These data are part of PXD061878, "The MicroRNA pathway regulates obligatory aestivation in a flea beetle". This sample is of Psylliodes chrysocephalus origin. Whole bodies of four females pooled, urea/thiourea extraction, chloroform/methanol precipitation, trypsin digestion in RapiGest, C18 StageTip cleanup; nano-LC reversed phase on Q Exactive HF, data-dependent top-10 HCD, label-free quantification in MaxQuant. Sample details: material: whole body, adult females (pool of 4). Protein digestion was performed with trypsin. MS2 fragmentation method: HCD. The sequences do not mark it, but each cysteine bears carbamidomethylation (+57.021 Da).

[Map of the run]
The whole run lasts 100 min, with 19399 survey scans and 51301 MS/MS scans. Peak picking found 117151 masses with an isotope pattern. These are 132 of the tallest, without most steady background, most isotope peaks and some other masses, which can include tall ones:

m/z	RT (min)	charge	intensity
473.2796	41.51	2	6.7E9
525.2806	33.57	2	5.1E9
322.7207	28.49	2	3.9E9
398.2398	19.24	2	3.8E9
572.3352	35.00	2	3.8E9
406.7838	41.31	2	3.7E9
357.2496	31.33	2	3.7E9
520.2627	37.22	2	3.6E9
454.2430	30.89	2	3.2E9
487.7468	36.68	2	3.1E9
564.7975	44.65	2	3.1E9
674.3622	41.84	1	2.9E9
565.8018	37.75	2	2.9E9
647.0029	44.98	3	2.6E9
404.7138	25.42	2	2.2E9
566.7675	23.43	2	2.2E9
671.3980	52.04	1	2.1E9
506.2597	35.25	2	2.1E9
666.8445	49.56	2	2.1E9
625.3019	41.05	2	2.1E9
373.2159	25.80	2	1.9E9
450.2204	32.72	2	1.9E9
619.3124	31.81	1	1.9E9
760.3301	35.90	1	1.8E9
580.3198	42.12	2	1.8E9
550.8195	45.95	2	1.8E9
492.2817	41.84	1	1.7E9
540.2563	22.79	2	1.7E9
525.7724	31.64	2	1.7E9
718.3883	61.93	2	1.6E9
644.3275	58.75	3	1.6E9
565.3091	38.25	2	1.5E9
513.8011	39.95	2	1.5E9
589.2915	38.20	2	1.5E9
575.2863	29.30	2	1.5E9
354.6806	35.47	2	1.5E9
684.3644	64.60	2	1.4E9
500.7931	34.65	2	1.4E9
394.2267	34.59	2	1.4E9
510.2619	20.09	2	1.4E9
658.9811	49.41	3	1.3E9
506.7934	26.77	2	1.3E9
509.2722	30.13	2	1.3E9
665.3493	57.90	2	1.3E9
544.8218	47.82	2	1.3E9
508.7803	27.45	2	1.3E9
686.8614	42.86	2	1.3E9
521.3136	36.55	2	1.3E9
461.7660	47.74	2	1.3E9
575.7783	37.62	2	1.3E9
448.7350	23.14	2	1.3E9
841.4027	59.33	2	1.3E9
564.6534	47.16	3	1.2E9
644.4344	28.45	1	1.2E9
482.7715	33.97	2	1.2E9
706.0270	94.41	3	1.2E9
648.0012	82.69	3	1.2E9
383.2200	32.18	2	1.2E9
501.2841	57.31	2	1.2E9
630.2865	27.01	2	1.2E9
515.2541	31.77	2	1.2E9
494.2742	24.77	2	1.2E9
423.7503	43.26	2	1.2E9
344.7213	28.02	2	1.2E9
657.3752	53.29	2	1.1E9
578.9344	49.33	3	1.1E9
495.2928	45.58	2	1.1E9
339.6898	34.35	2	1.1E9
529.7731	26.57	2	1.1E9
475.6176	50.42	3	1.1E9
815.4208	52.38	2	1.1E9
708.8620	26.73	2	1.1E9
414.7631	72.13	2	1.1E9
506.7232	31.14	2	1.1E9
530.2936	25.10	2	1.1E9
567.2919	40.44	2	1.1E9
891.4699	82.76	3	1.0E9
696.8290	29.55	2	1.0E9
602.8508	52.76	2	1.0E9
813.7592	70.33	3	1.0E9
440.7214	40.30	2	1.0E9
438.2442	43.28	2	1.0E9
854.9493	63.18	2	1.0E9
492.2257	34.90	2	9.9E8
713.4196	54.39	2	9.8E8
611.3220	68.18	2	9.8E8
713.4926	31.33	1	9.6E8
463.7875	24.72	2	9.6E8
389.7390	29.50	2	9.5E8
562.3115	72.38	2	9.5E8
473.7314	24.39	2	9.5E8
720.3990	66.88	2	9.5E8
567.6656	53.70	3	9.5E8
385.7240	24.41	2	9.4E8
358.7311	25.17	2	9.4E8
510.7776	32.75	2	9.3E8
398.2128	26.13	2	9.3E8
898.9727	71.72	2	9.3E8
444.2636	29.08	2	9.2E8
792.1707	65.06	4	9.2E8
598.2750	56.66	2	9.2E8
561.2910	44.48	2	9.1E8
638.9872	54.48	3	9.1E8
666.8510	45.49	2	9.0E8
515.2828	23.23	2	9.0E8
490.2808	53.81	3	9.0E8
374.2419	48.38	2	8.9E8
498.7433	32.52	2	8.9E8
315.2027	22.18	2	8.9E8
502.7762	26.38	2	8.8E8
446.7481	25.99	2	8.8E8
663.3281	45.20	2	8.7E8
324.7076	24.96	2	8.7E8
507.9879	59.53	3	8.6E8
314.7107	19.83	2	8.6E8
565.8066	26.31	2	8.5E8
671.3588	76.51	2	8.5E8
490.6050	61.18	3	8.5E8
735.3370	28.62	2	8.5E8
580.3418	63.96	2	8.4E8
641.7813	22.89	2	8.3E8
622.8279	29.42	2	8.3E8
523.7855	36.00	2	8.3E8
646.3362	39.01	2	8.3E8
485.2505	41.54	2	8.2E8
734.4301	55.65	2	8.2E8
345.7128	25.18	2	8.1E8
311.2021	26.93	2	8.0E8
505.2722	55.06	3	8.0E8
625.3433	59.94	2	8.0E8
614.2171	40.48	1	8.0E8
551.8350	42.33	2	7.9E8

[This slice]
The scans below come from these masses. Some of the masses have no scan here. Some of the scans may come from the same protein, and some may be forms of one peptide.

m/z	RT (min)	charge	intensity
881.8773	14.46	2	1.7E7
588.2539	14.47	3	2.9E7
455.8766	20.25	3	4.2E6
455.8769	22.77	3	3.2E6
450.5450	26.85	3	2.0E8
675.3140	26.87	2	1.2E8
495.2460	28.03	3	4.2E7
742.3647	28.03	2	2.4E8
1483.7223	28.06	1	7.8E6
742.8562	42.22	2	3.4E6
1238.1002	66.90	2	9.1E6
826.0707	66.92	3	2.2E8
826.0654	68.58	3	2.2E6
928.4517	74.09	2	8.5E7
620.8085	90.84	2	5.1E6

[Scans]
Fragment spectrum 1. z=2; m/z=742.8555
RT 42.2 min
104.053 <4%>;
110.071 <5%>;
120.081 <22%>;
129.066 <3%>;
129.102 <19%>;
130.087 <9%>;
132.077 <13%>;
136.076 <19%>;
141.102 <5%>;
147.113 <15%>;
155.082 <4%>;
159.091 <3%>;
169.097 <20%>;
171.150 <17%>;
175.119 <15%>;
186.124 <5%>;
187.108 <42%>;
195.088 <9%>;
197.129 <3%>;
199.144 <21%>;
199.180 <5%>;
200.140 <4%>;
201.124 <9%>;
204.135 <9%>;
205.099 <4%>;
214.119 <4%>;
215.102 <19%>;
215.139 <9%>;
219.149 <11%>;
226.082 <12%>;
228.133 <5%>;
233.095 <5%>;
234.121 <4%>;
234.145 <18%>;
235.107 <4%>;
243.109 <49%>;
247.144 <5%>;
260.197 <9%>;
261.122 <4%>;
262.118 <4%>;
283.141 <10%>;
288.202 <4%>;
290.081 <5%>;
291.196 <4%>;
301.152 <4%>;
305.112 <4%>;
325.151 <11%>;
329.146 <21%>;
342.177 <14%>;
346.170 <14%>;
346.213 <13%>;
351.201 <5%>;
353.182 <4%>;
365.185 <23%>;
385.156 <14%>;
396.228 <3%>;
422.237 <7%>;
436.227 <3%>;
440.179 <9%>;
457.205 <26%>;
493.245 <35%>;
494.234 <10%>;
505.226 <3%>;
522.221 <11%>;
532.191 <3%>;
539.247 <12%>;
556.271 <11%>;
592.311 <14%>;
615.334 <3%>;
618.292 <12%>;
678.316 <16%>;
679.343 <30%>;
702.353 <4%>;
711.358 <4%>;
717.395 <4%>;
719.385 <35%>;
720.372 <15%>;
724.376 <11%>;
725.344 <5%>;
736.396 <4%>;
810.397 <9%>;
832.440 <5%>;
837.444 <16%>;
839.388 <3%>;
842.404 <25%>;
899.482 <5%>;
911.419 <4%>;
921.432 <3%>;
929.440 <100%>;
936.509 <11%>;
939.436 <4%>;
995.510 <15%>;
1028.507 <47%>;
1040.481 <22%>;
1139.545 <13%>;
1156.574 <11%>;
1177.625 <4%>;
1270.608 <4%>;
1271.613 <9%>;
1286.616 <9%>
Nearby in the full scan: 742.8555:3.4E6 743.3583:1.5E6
First choice: N[+0.9840]VNQVSYSVGAMSK [high]; alternatively NVN[+0.9840]QVSYSVGAMSK [very low]
From: Myosin heavy chain, muscle (PSYICH_LOCUS1747, A0A9P0CBR1)
Peak assignments, assuming the first: y1 (147.11), y2 (234.15), y3 (365.19), y4 (436.23), y5 (493.25), y6 (592.31), y7 (679.34), y8 (842.40), y9 (929.44), y10 (1028.51), y11 (1156.57), y12 (1270.61), b2 (215.10), b3 (329.15), b4 (457.21), b5 (556.27), y1-H2O (129.10), y1-NH3 (130.09), y9-H2O (911.42), y11-NH3 (1139.55), b4-NH3 (440.18), b5-NH3 (539.25), a2 (187.11), a3 (301.15), int. GA (129.07), int. VN-CO (186.12), int. QV-CO (200.14), int. VN (214.12), int. QV (228.13), int. NQ (243.11), int. VNQ (342.18), M immonium (104.05), Y immonium (136.08)

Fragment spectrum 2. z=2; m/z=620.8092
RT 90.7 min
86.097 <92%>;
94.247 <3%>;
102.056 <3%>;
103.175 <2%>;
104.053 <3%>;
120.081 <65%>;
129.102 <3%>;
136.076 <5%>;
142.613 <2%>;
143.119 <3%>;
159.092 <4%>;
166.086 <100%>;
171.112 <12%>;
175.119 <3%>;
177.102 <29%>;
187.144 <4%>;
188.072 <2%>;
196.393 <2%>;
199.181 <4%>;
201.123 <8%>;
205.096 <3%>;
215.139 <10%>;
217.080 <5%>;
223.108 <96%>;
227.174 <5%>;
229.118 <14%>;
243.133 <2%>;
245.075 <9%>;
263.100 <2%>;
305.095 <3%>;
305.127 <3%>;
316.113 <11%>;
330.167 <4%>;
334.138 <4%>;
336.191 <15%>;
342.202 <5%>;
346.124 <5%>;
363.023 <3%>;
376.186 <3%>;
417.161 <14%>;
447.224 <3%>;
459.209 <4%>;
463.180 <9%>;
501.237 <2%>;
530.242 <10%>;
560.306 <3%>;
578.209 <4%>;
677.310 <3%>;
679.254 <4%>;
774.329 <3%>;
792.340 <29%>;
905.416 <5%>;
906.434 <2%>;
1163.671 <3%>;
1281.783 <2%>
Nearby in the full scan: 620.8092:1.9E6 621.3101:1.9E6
First choice: ITDEAFDILGF [low]; alternatively LTDEAFDILGF [low]
From: Myosin heavy chain, muscle (PSYICH_LOCUS1747, A0A9P0CBR1)
Peak assignments, assuming the first: y1 (166.09), y2 (223.11), y3 (336.19), b2 (215.14), b3 (330.17), b4 (459.21), b5 (530.24), b6 (677.31), b7 (792.34), b8 (905.42), y2-H2O (205.10), b7-H2O (774.33), a2 (187.14), int. LG-CO (143.12), int. LG (171.11), int. IL-CO (199.18), int. DI-CO (201.12), int. TD (217.08), int. IL (227.17), int. DI (229.12), int. DE (245.08), int. FD (263.10), int. DEA (316.11), int. AFD (334.14), int. DIL (342.20), int. TDE (346.12), int. FDI (376.19), int. TDEA (417.16), int. AFDI (447.22), int. DEAF (463.18), L/I immonium (86.10), E immonium (102.06), F immonium (120.08)

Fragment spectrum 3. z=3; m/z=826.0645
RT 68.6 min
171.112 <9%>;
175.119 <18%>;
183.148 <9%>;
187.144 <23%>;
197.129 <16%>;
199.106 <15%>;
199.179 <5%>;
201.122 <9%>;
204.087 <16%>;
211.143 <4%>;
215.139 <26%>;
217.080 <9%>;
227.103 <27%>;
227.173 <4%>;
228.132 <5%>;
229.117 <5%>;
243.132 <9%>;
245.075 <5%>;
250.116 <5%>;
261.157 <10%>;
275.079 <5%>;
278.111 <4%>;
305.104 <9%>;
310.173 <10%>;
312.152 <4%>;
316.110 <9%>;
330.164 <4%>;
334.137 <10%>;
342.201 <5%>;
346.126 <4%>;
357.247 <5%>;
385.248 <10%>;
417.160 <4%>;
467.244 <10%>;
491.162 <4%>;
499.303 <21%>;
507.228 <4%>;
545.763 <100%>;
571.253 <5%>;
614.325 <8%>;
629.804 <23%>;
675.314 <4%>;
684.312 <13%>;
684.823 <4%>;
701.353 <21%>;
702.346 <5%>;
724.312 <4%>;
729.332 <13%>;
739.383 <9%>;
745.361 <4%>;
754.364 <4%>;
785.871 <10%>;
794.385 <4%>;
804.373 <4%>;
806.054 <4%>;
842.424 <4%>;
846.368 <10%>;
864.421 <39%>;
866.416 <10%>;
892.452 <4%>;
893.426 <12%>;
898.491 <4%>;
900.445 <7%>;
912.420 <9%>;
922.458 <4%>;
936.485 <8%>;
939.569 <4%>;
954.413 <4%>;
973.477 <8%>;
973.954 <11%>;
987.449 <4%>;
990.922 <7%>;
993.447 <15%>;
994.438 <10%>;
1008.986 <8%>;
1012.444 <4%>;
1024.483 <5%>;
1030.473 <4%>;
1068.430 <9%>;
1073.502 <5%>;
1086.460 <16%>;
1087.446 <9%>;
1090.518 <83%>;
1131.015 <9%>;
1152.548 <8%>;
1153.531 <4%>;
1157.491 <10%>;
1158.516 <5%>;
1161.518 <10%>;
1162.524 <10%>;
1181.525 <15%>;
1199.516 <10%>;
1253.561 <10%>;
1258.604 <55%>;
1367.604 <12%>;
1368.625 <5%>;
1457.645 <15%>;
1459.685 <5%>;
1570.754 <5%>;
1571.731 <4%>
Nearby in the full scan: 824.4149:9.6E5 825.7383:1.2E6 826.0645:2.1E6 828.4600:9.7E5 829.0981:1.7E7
First choice: ITDEAFDILGFTQEEKDNVYK at M+1 [low]
From: Myosin heavy chain, muscle (PSYICH_LOCUS1747, A0A9P0CBR1), if the peptide is right
Peak assignments: y2 (310.17), y8 (1024.48), y9 (1152.55), y12^2+ (729.33), y13 (1570.75), y13^2+ (785.87), y14^2+ (842.42), y16^2+ (973.48), y17^2+ (1008.99), y18^2+ (1073.50), y19^2+ (1131.02), y20^2+ (1181.53), b2 (215.14), b3 (330.16), b2-H2O (197.13), b3-H2O (312.15), a2 (187.14)

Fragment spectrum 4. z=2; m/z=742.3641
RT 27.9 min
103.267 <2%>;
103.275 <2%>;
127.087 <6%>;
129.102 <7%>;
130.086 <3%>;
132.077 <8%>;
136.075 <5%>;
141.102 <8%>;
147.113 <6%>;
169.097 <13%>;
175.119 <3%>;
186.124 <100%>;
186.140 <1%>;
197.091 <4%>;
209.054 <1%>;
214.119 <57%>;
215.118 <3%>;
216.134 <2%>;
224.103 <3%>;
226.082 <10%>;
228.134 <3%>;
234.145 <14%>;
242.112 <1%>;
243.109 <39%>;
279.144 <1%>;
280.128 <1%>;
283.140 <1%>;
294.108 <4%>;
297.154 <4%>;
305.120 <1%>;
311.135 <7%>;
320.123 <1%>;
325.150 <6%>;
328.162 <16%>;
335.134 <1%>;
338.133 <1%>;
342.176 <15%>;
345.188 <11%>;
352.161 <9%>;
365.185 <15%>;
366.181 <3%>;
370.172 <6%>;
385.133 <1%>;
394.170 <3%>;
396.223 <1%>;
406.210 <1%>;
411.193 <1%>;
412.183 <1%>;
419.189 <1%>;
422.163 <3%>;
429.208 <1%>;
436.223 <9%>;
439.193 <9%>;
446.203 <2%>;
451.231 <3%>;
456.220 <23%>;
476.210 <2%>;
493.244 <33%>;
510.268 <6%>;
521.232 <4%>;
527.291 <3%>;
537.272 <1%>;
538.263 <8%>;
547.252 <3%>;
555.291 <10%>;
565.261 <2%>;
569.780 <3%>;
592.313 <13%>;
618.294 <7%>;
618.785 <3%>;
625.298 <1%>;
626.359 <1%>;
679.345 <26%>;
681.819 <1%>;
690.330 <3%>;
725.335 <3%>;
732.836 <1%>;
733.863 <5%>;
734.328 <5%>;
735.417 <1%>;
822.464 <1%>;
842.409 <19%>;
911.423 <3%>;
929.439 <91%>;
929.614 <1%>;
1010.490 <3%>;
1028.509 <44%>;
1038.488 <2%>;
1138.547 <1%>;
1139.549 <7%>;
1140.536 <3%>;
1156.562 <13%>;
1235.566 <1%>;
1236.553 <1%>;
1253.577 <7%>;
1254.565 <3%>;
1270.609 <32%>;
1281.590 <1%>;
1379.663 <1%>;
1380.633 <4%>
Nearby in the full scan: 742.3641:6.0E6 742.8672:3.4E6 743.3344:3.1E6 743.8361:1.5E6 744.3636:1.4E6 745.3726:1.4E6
Against scan 1, this peptide measures about 0.98 Da lighter. Recurring here: that scan's y5, y6, y7, y8, y9, y10, y11 and y12. Moved by the same mass: that scan's b2 to 214.12, b3 to 328.16, b4 to 456.22, b5 to 555.29.
First choice: NVNQVSYSVGAMSK [very high]
From: Myosin heavy chain, muscle (PSYICH_LOCUS1747, A0A9P0CBR1)
Peak assignments: y1 (147.11), y2 (234.15), y3 (365.19), y4 (436.22), y5 (493.24), y6 (592.31), y7 (679.35), y8 (842.41), y9 (929.44), y10 (1028.51), y11 (1156.56), y12 (1270.61), b2 (214.12), b3 (328.16), b4 (456.22), b5 (555.29), y1-H2O (129.10), y1-NH3 (130.09), y2-H2O (216.13), y9-H2O (911.42), y10-H2O (1010.49), y11-H2O (1138.55), y11-NH3 (1139.55), y11-H2O^2+ (569.78), y12-NH3 (1253.58), b2-NH3 (197.09), b3-NH3 (311.14), b4-NH3 (439.19), b5-NH3 (538.26), b6-NH3 (625.30), a2 (186.12), a5 (527.29), int. QV (228.13), int. NQ (243.11), int. SYS-H2O (320.12), int. SYS (338.13), int. VNQ (342.18), int. NQVS (429.21), Y immonium (136.08)

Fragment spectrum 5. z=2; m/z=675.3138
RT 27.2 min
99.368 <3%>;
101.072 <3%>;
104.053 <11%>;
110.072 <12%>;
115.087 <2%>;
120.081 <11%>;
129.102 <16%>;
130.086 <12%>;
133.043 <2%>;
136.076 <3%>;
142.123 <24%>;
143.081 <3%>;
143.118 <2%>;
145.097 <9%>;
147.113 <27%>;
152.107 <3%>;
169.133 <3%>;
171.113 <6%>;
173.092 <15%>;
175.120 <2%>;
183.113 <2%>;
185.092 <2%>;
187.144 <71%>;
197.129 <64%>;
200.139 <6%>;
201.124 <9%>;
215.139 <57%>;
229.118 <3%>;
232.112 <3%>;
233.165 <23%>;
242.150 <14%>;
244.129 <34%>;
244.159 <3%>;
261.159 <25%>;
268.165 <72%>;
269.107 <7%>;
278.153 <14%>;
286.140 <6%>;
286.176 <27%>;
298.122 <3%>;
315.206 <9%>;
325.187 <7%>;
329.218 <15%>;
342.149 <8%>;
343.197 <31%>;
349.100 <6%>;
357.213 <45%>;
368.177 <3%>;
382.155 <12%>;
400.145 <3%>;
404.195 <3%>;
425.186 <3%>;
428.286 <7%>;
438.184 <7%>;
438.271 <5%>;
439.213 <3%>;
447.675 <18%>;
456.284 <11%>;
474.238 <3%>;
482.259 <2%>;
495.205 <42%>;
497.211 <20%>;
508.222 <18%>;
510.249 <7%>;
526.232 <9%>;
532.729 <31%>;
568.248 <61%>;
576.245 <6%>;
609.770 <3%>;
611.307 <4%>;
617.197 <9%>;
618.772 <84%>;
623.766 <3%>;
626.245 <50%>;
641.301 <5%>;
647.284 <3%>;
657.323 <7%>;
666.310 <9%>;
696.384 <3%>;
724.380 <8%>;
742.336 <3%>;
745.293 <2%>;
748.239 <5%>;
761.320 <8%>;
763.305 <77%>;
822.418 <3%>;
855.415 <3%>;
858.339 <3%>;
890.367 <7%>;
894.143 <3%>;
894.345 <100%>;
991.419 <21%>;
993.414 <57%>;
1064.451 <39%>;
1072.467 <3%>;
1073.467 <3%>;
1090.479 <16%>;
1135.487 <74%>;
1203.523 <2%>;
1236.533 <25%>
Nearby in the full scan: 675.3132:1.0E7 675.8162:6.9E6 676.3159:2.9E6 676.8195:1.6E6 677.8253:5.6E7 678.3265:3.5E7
First choice: ITAAVMHMGCMK [very high]
From: Myosin heavy chain, muscle (PSYICH_LOCUS1747, A0A9P0CBR1)
Peak assignments: y1 (147.11), y2 (278.15), y3 (438.18), y4 (495.21), y5 (626.25), y6 (763.31), y6^2+ (382.16), y7 (894.35), y7^2+ (447.68), y8 (993.41), y8^2+ (497.21), y9 (1064.45), y9^2+ (532.73), y10 (1135.49), y10^2+ (568.25), y11 (1236.53), y11^2+ (618.77), b2 (215.14), b3 (286.18), b4 (357.21), b5 (456.28), b7 (724.38), b8 (855.42), b10 (1072.47), b11 (1203.52), y1-H2O (129.10), y1-NH3 (130.09), y11-H2O^2+ (609.77), b2-H2O (197.13), b3-H2O (268.17), b5-H2O (438.27), a2 (187.14), a4 (329.22), a5 (428.29), a7 (696.38), parent-H2O^2+ (666.31), int. AA-CO (115.09), int. AA (143.08), int. AV-CO (143.12), int. TA-CO (145.10), int. AV (171.11), int. TA (173.09), int. AAV (242.15), int. TAA (244.13), int. MH (269.11), int. TAAV (343.20), int. MGC (349.10), int. VMH (368.18), int. MHM (400.15), int. AVMH (439.21), M immonium (104.05), H immonium (110.07), C(cam) immonium (133.04), b10 M+1 (1073.47)

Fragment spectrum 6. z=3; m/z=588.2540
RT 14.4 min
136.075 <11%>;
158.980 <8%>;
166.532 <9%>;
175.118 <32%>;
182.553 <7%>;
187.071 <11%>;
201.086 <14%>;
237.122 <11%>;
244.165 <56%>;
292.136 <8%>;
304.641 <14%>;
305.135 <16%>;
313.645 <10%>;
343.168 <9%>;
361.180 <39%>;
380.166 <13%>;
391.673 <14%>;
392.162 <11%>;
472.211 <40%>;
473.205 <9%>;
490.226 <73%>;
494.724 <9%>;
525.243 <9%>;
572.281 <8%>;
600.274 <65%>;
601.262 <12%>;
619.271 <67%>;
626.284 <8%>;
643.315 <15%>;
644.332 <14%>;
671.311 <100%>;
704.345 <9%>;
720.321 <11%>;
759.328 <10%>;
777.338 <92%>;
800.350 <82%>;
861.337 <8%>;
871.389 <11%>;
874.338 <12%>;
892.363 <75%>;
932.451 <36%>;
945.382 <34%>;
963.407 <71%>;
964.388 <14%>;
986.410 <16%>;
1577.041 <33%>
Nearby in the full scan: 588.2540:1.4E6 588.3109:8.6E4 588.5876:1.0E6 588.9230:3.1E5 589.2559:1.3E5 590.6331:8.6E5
First choice: GREEQAEADGTEEGER [very high]
From: Myosin heavy chain, muscle (PSYICH_LOCUS1747, A0A9P0CBR1)
Peak assignments: y1 (175.12), y3 (361.18), y4 (490.23), y5 (619.27), y6 (720.32), y7 (777.34), y8 (892.36), y9 (963.41), b3 (343.17), b4 (472.21), b5 (600.27), b6 (671.31), b7 (800.35), b8 (871.39), b9 (986.41), y4-NH3 (473.21), y5-H2O (601.26), y7-H2O (759.33), y7-H2O^2+ (380.17), y8-H2O (874.34), y9-H2O (945.38), b7-H2O^2+ (391.67), b7-NH3^2+ (392.16), a5 (572.28), a6 (643.32), int. AD (187.07), int. AE (201.09)

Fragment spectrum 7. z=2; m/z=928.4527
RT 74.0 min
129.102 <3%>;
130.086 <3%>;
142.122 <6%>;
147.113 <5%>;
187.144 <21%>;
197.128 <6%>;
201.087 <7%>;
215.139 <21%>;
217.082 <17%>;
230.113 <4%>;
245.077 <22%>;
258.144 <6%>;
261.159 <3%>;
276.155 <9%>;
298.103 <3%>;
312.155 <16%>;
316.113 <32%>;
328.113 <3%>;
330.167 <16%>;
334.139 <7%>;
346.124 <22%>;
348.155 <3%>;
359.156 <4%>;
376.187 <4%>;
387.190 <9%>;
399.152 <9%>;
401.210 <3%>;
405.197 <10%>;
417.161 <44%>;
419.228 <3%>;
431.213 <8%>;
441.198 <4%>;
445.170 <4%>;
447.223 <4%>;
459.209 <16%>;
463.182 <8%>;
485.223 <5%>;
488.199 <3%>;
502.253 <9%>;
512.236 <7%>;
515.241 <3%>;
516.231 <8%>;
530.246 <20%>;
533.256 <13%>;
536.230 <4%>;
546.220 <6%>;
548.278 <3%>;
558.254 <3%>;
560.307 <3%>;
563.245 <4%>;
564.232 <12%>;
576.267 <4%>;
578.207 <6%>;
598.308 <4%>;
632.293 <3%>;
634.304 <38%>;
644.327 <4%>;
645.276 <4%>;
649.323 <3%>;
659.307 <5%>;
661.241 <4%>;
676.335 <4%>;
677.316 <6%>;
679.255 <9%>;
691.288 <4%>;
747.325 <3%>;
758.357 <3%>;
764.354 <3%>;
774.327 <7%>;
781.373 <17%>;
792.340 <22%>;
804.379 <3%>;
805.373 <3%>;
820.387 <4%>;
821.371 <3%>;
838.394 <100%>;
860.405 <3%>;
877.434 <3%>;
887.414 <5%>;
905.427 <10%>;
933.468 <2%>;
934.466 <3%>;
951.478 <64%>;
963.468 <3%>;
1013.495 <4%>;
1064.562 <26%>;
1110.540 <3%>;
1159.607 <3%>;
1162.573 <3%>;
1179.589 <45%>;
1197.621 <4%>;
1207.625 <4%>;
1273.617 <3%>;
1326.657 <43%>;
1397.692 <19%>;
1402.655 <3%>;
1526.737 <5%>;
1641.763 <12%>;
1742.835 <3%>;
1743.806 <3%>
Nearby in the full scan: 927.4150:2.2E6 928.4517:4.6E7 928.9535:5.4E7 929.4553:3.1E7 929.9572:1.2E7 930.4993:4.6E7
First choice: ITDEAFDILGFTQEEK [low]; alternatively LTDEAFDILGFTQEEK [low]
From: Myosin heavy chain, muscle (PSYICH_LOCUS1747, A0A9P0CBR1)
Peak assignments, assuming the first: y1 (147.11), y2 (276.16), y3 (405.20), y4 (533.26), y5 (634.30), y6 (781.37), y7 (838.39), y8 (951.48), y9 (1064.56), y10 (1179.59), y11 (1326.66), y12 (1397.69), y13 (1526.74), y14 (1641.76), b2 (215.14), b3 (330.17), b4 (459.21), b5 (530.25), b6 (677.32), b7 (792.34), b8 (905.43), y1-H2O (129.10), y1-NH3 (130.09), y2-H2O (258.14), y3-H2O (387.19), y4-H2O (515.24), y4-NH3 (516.23), y7-H2O (820.39), y8-H2O (933.47), b2-H2O (197.13), b3-H2O (312.16), b4-H2O (441.20), b5-H2O (512.24), b6-H2O (659.31), b7-H2O (774.33), b8-H2O (887.41), a2 (187.14), a4 (431.21), a5 (502.25), a6 (649.32), a8 (877.43), int. EA (201.09), int. TD (217.08), int. TQ (230.11), int. DE (245.08), int. DEA-H2O (298.10), int. DEA (316.11), int. TDE-H2O (328.11), int. AFD (334.14), int. TDE (346.12), int. EAF (348.16), int. TQE (359.16), int. FDI (376.19), int. TDEA (417.16), int. LGFT (419.23), int. AFDI (447.22), int. DEAF (463.18), int. TQEE (488.20)

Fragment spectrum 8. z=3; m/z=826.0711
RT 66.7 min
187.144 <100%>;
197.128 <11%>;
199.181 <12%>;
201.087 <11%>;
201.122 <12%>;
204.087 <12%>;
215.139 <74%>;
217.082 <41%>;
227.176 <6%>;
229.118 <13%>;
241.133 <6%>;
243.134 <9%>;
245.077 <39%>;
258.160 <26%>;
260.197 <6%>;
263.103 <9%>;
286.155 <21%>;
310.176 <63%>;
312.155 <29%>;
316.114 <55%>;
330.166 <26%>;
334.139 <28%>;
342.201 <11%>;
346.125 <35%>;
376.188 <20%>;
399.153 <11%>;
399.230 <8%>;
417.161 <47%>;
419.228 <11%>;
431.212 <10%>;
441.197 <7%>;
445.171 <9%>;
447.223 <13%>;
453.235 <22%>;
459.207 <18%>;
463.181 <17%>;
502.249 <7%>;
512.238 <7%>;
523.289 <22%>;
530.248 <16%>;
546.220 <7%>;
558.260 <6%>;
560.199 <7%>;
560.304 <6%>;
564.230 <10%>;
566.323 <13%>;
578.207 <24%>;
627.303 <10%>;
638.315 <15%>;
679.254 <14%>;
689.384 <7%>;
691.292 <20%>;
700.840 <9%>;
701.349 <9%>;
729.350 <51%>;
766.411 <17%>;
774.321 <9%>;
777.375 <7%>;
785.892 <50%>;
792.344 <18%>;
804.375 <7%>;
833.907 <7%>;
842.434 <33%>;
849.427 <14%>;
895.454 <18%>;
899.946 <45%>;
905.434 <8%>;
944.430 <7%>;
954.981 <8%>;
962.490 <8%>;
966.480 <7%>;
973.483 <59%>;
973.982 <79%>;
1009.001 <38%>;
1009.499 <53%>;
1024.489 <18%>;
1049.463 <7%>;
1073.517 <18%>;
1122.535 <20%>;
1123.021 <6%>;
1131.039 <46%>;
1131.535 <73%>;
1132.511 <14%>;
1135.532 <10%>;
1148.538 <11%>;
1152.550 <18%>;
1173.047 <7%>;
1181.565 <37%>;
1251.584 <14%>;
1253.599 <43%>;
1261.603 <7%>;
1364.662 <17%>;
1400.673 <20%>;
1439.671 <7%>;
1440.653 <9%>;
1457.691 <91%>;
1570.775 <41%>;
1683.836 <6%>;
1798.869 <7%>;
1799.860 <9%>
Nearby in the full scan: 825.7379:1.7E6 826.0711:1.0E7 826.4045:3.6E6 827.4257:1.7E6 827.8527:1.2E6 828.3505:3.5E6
First choice: ITDEAFDILGFTQEEKDNVYK at M+1 [low]; alternatively LTDEAFDILGFTQEEKDNVYK at M+1 [low]
From: Myosin heavy chain, muscle (PSYICH_LOCUS1747, A0A9P0CBR1)
Peak assignments, assuming the first: y2 (310.18), y4 (523.29), y5 (638.32), y6 (766.41), y7 (895.45), y8 (1024.49), y9 (1152.55), y10 (1253.60), y10^2+ (627.30), y11 (1400.67), y11^2+ (700.84), y12 (1457.69), y12^2+ (729.35), y13 (1570.78), y13^2+ (785.89), y14^2+ (842.43), y15 (1798.87), y15^2+ (899.95), y16^2+ (973.48), y17^2+ (1009.00), y18^2+ (1073.52), y19^2+ (1131.04), y20^2+ (1181.57), b2 (215.14), b3 (330.17), b4 (459.21), b5 (530.25), b7 (792.34), b8 (905.43), y9-NH3 (1135.53), y12-H2O (1439.67), y12-NH3 (1440.65), y13-NH3^2+ (777.38), y19-NH3^2+ (1122.54), y20-NH3^2+ (1173.05), b2-H2O (197.13), b3-H2O (312.16), b4-H2O (441.20), b5-H2O (512.24), b7-H2O (774.32), a2 (187.14), a4 (431.21), a5 (502.25), int. IL-CO (199.18), int. EA (201.09), int. DI-CO (201.12), int. TD (217.08), int. IL (227.18), int. DI (229.12), int. DE (245.08), int. FD (263.10), int. DEA (316.11), int. AFD (334.14), int. DIL (342.20), int. TDE (346.13), int. FDI (376.19), int. TDEA (417.16), int. LGFT (419.23), int. AFDI (447.22), int. DEAF (463.18), y16^2+ M+1 (973.98), y17^2+ M+1 (1009.50), y19^2+ M+1 (1131.54), y15 M+1 (1799.86)

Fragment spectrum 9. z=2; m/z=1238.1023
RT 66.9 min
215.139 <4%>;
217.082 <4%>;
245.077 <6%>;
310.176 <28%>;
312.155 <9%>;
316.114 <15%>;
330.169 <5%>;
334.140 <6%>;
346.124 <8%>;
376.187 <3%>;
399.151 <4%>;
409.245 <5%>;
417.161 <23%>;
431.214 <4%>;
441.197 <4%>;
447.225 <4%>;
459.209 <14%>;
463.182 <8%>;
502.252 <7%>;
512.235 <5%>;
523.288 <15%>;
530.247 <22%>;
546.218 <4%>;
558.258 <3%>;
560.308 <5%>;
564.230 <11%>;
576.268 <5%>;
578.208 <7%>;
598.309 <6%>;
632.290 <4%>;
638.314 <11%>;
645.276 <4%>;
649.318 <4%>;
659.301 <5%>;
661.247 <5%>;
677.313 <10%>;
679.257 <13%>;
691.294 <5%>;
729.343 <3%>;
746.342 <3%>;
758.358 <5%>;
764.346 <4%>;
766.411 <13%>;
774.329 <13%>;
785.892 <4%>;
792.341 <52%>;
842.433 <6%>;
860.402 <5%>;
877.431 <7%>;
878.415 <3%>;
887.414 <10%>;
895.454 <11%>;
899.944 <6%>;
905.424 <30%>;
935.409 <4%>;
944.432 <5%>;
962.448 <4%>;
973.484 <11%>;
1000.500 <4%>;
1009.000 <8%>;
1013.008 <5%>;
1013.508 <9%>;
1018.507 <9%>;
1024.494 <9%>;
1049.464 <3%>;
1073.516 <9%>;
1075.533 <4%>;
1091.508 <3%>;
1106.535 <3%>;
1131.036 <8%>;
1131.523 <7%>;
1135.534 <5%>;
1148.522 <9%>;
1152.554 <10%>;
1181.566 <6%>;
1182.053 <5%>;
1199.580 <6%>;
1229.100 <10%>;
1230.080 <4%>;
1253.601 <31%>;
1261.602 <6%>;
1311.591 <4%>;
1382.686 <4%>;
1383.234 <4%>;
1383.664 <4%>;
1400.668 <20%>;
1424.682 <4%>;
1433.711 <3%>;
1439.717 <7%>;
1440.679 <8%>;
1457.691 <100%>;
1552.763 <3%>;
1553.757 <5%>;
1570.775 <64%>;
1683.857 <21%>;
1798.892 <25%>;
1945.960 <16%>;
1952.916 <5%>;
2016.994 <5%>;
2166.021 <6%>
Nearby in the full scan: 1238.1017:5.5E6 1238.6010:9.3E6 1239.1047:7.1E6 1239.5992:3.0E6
First choice: ITDEAFDILGFTQEEKDNVYK [low]; alternatively LTDEAFDILGFTQEEKDNVYK [low]
From: Myosin heavy chain, muscle (PSYICH_LOCUS1747, A0A9P0CBR1)
Peak assignments, assuming the first: y2 (310.18), y3 (409.25), y4 (523.29), y5 (638.31), y6 (766.41), y7 (895.45), y8 (1024.49), y9 (1152.55), y10 (1253.60), y11 (1400.67), y12 (1457.69), y12^2+ (729.34), y13 (1570.78), y13^2+ (785.89), y14 (1683.86), y14^2+ (842.43), y15 (1798.89), y15^2+ (899.94), y16 (1945.96), y16^2+ (973.48), y17 (2016.99), y17^2+ (1009.00), y18^2+ (1073.52), y19^2+ (1131.04), y20^2+ (1181.57), b2 (215.14), b3 (330.17), b4 (459.21), b5 (530.25), b6 (677.31), b7 (792.34), b8 (905.42), b9 (1018.51), b10 (1075.53), b17 (1952.92), b19 (2166.02), y9-NH3 (1135.53), y13-H2O (1552.76), y13-NH3 (1553.76), b3-H2O (312.16), b4-H2O (441.20), b5-H2O (512.24), b6-H2O (659.30), b7-H2O (774.33), b8-H2O (887.41), b9-H2O (1000.50), a4 (431.21), a5 (502.25), a6 (649.32), a7 (764.35), a8 (877.43), parent-H2O^2+ (1229.10), int. TD (217.08), int. DE (245.08), int. DEA (316.11), int. AFD (334.14), int. TDE (346.12), int. FDI (376.19), int. TDEA (417.16), int. AFDI (447.23), int. DEAF (463.18)

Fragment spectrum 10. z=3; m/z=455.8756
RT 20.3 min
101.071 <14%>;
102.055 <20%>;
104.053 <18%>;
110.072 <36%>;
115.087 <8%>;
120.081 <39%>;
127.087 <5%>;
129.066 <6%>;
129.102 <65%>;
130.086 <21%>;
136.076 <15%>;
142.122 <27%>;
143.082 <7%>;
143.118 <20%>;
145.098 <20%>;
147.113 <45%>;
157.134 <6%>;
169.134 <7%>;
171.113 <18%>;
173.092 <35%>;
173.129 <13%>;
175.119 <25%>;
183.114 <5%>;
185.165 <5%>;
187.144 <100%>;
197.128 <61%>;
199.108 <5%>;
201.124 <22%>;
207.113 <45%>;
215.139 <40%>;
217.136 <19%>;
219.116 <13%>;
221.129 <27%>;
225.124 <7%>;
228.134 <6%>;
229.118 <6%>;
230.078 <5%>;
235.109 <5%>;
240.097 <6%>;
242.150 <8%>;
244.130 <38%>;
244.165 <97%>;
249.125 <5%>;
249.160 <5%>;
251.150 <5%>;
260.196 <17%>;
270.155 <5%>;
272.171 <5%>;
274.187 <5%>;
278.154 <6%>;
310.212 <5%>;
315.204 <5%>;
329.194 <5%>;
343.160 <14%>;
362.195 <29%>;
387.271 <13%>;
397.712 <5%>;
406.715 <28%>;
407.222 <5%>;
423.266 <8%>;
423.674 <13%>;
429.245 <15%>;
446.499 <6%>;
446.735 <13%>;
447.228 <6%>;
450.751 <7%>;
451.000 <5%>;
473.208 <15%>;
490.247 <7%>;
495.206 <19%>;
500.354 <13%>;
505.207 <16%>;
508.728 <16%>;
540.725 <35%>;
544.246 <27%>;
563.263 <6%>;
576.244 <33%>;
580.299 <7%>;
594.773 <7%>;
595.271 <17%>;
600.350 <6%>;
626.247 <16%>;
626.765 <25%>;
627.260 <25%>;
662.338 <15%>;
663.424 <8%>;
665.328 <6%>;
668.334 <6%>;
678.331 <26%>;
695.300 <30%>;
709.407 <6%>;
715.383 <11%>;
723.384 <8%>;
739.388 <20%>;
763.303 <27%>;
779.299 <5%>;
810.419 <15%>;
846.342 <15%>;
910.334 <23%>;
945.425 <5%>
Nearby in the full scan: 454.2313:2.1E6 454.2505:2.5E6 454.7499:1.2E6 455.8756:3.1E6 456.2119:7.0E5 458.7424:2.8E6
Relative to scan 5, the neutral mass is about 15.99 Da heavier. Recurring here: that scan's b2, y1, y2, y4, y5 and y6. Shifted by that mass, divided by the ion's charge: scan 5's y7 to 910.33, y8^2+ to 505.21, y9^2+ to 540.73, y10^2+ to 576.24, y11^2+ to 626.77.
First choice: ITAAVM[+15.9949]HMGCMK [high]
From: Myosin heavy chain, muscle (PSYICH_LOCUS1747, A0A9P0CBR1)
Peak assignments: y1 (147.11), y2 (278.15), y4 (495.21), y5 (626.25), y6 (763.30), y7 (910.33), y8^2+ (505.21), y9^2+ (540.73), y10^2+ (576.24), y11^2+ (626.77), b2 (215.14), y1-H2O (129.10), y1-NH3 (130.09), y7-CH4SO (846.34), y8-CH4SO^2+ (473.21), y9-CH4SO^2+ (508.73), y10-CH4SO^2+ (544.25), y11-CH4SO^2+ (594.77), b2-H2O (197.13), a2 (187.14), int. AAV (242.15), int. TAA (244.13), M immonium (104.05), H immonium (110.07)

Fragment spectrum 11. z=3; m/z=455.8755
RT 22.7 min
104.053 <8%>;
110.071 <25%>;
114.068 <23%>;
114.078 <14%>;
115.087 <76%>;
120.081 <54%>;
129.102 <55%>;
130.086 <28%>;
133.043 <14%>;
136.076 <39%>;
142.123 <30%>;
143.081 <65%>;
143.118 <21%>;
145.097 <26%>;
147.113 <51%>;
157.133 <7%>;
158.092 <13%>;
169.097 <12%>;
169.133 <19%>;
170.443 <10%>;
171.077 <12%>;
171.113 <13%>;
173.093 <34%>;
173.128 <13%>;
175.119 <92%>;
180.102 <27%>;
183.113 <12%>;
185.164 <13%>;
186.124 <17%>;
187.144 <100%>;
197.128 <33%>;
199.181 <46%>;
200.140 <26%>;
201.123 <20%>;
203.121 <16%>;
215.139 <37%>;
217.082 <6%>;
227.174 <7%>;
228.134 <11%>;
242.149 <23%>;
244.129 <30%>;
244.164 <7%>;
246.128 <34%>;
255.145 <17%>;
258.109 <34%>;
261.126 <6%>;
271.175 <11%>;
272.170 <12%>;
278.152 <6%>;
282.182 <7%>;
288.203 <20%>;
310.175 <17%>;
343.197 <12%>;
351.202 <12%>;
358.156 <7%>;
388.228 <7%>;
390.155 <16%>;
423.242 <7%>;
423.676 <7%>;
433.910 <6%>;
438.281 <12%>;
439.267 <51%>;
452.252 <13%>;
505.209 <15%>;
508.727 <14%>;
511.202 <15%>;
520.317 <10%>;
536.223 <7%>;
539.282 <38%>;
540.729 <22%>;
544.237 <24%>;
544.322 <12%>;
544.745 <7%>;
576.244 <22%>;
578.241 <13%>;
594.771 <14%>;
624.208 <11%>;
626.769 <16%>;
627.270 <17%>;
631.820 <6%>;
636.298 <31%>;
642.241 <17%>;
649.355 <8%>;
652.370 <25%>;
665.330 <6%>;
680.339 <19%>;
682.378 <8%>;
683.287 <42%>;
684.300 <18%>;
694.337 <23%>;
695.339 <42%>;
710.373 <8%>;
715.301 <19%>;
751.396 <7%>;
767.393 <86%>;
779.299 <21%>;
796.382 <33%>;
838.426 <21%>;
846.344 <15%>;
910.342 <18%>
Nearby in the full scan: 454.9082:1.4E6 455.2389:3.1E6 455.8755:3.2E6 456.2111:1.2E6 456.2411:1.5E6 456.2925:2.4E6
Same precursor as scan 10, but 2 min later. A modification may sit on another residue here, which would move the fragments between the two sites. Shared peaks include that scan's b2, y1, y7, y8^2+, y9^2+, y10^2+ and y11^2+.
First choice: ITAAVMHMGCM[+15.9949]K [low]; alternatively ITAAVMHM[+15.9949]GCMK [low]
From: Myosin heavy chain, muscle (PSYICH_LOCUS1747, A0A9P0CBR1)
Peak assignments, assuming the first: y1 (147.11), y4 (511.20), y5 (642.24), y6 (779.30), y6^2+ (390.16), y7 (910.34), y8^2+ (505.21), y9^2+ (540.73), y10^2+ (576.24), y11^2+ (626.77), b2 (215.14), y1-H2O (129.10), y1-NH3 (130.09), y5-CH4SO (578.24), y6-CH4SO (715.30), y6-CH4SO^2+ (358.16), y7-CH4SO (846.34), y9-CH4SO^2+ (508.73), y11-CH4SO^2+ (594.77), b2-H2O (197.13), a2 (187.14), M immonium (104.05), H immonium (110.07), C(cam) immonium (133.04), y11^2+ M+1 (627.27)

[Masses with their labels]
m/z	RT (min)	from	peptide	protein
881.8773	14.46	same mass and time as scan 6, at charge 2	GREEQAEADGTEEGER	Myosin heavy chain, muscle (A0A9P0CBR1)
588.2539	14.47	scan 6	GREEQAEADGTEEGER	Myosin heavy chain, muscle (A0A9P0CBR1)
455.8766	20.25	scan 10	ITAAVM[+15.9949]HMGCMK	Myosin heavy chain, muscle (A0A9P0CBR1)
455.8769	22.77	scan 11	ITAAVMHMGCM[+15.9949]K (site uncertain)	Myosin heavy chain, muscle (A0A9P0CBR1)
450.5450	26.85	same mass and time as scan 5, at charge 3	ITAAVMHMGCMK	Myosin heavy chain, muscle (A0A9P0CBR1)
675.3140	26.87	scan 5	ITAAVMHMGCMK	Myosin heavy chain, muscle (A0A9P0CBR1)
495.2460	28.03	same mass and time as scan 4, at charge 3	NVNQVSYSVGAMSK	Myosin heavy chain, muscle (A0A9P0CBR1)
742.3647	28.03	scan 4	NVNQVSYSVGAMSK	Myosin heavy chain, muscle (A0A9P0CBR1)
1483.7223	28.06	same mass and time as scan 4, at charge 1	NVNQVSYSVGAMSK	Myosin heavy chain, muscle (A0A9P0CBR1)
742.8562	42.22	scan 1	N[+0.9840]VNQVSYSVGAMSK (site uncertain)	Myosin heavy chain, muscle (A0A9P0CBR1)
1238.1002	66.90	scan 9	ITDEAFDILGFTQEEKDNVYK (I or L uncertain)	Myosin heavy chain, muscle (A0A9P0CBR1)
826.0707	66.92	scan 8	ITDEAFDILGFTQEEKDNVYK at M+1 (I or L uncertain)	Myosin heavy chain, muscle (A0A9P0CBR1)
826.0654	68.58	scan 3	ITDEAFDILGFTQEEKDNVYK at M+1 (uncertain)	Myosin heavy chain, muscle (A0A9P0CBR1), if the peptide is right
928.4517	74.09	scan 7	ITDEAFDILGFTQEEK (I or L uncertain)	Myosin heavy chain, muscle (A0A9P0CBR1)
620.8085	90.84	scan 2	ITDEAFDILGF (I or L uncertain)	Myosin heavy chain, muscle (A0A9P0CBR1)

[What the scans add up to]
- Scans 1, 2, 4, 5, 6, 7, 8, 9, 10 and 11: 6 peptides of Myosin heavy chain, muscle (PSYICH_LOCUS1747, A0A9P0CBR1). These scans cover residues 330-362, 367-382 and 415-428 of its 1962 residues. Scan 3 may belong here too.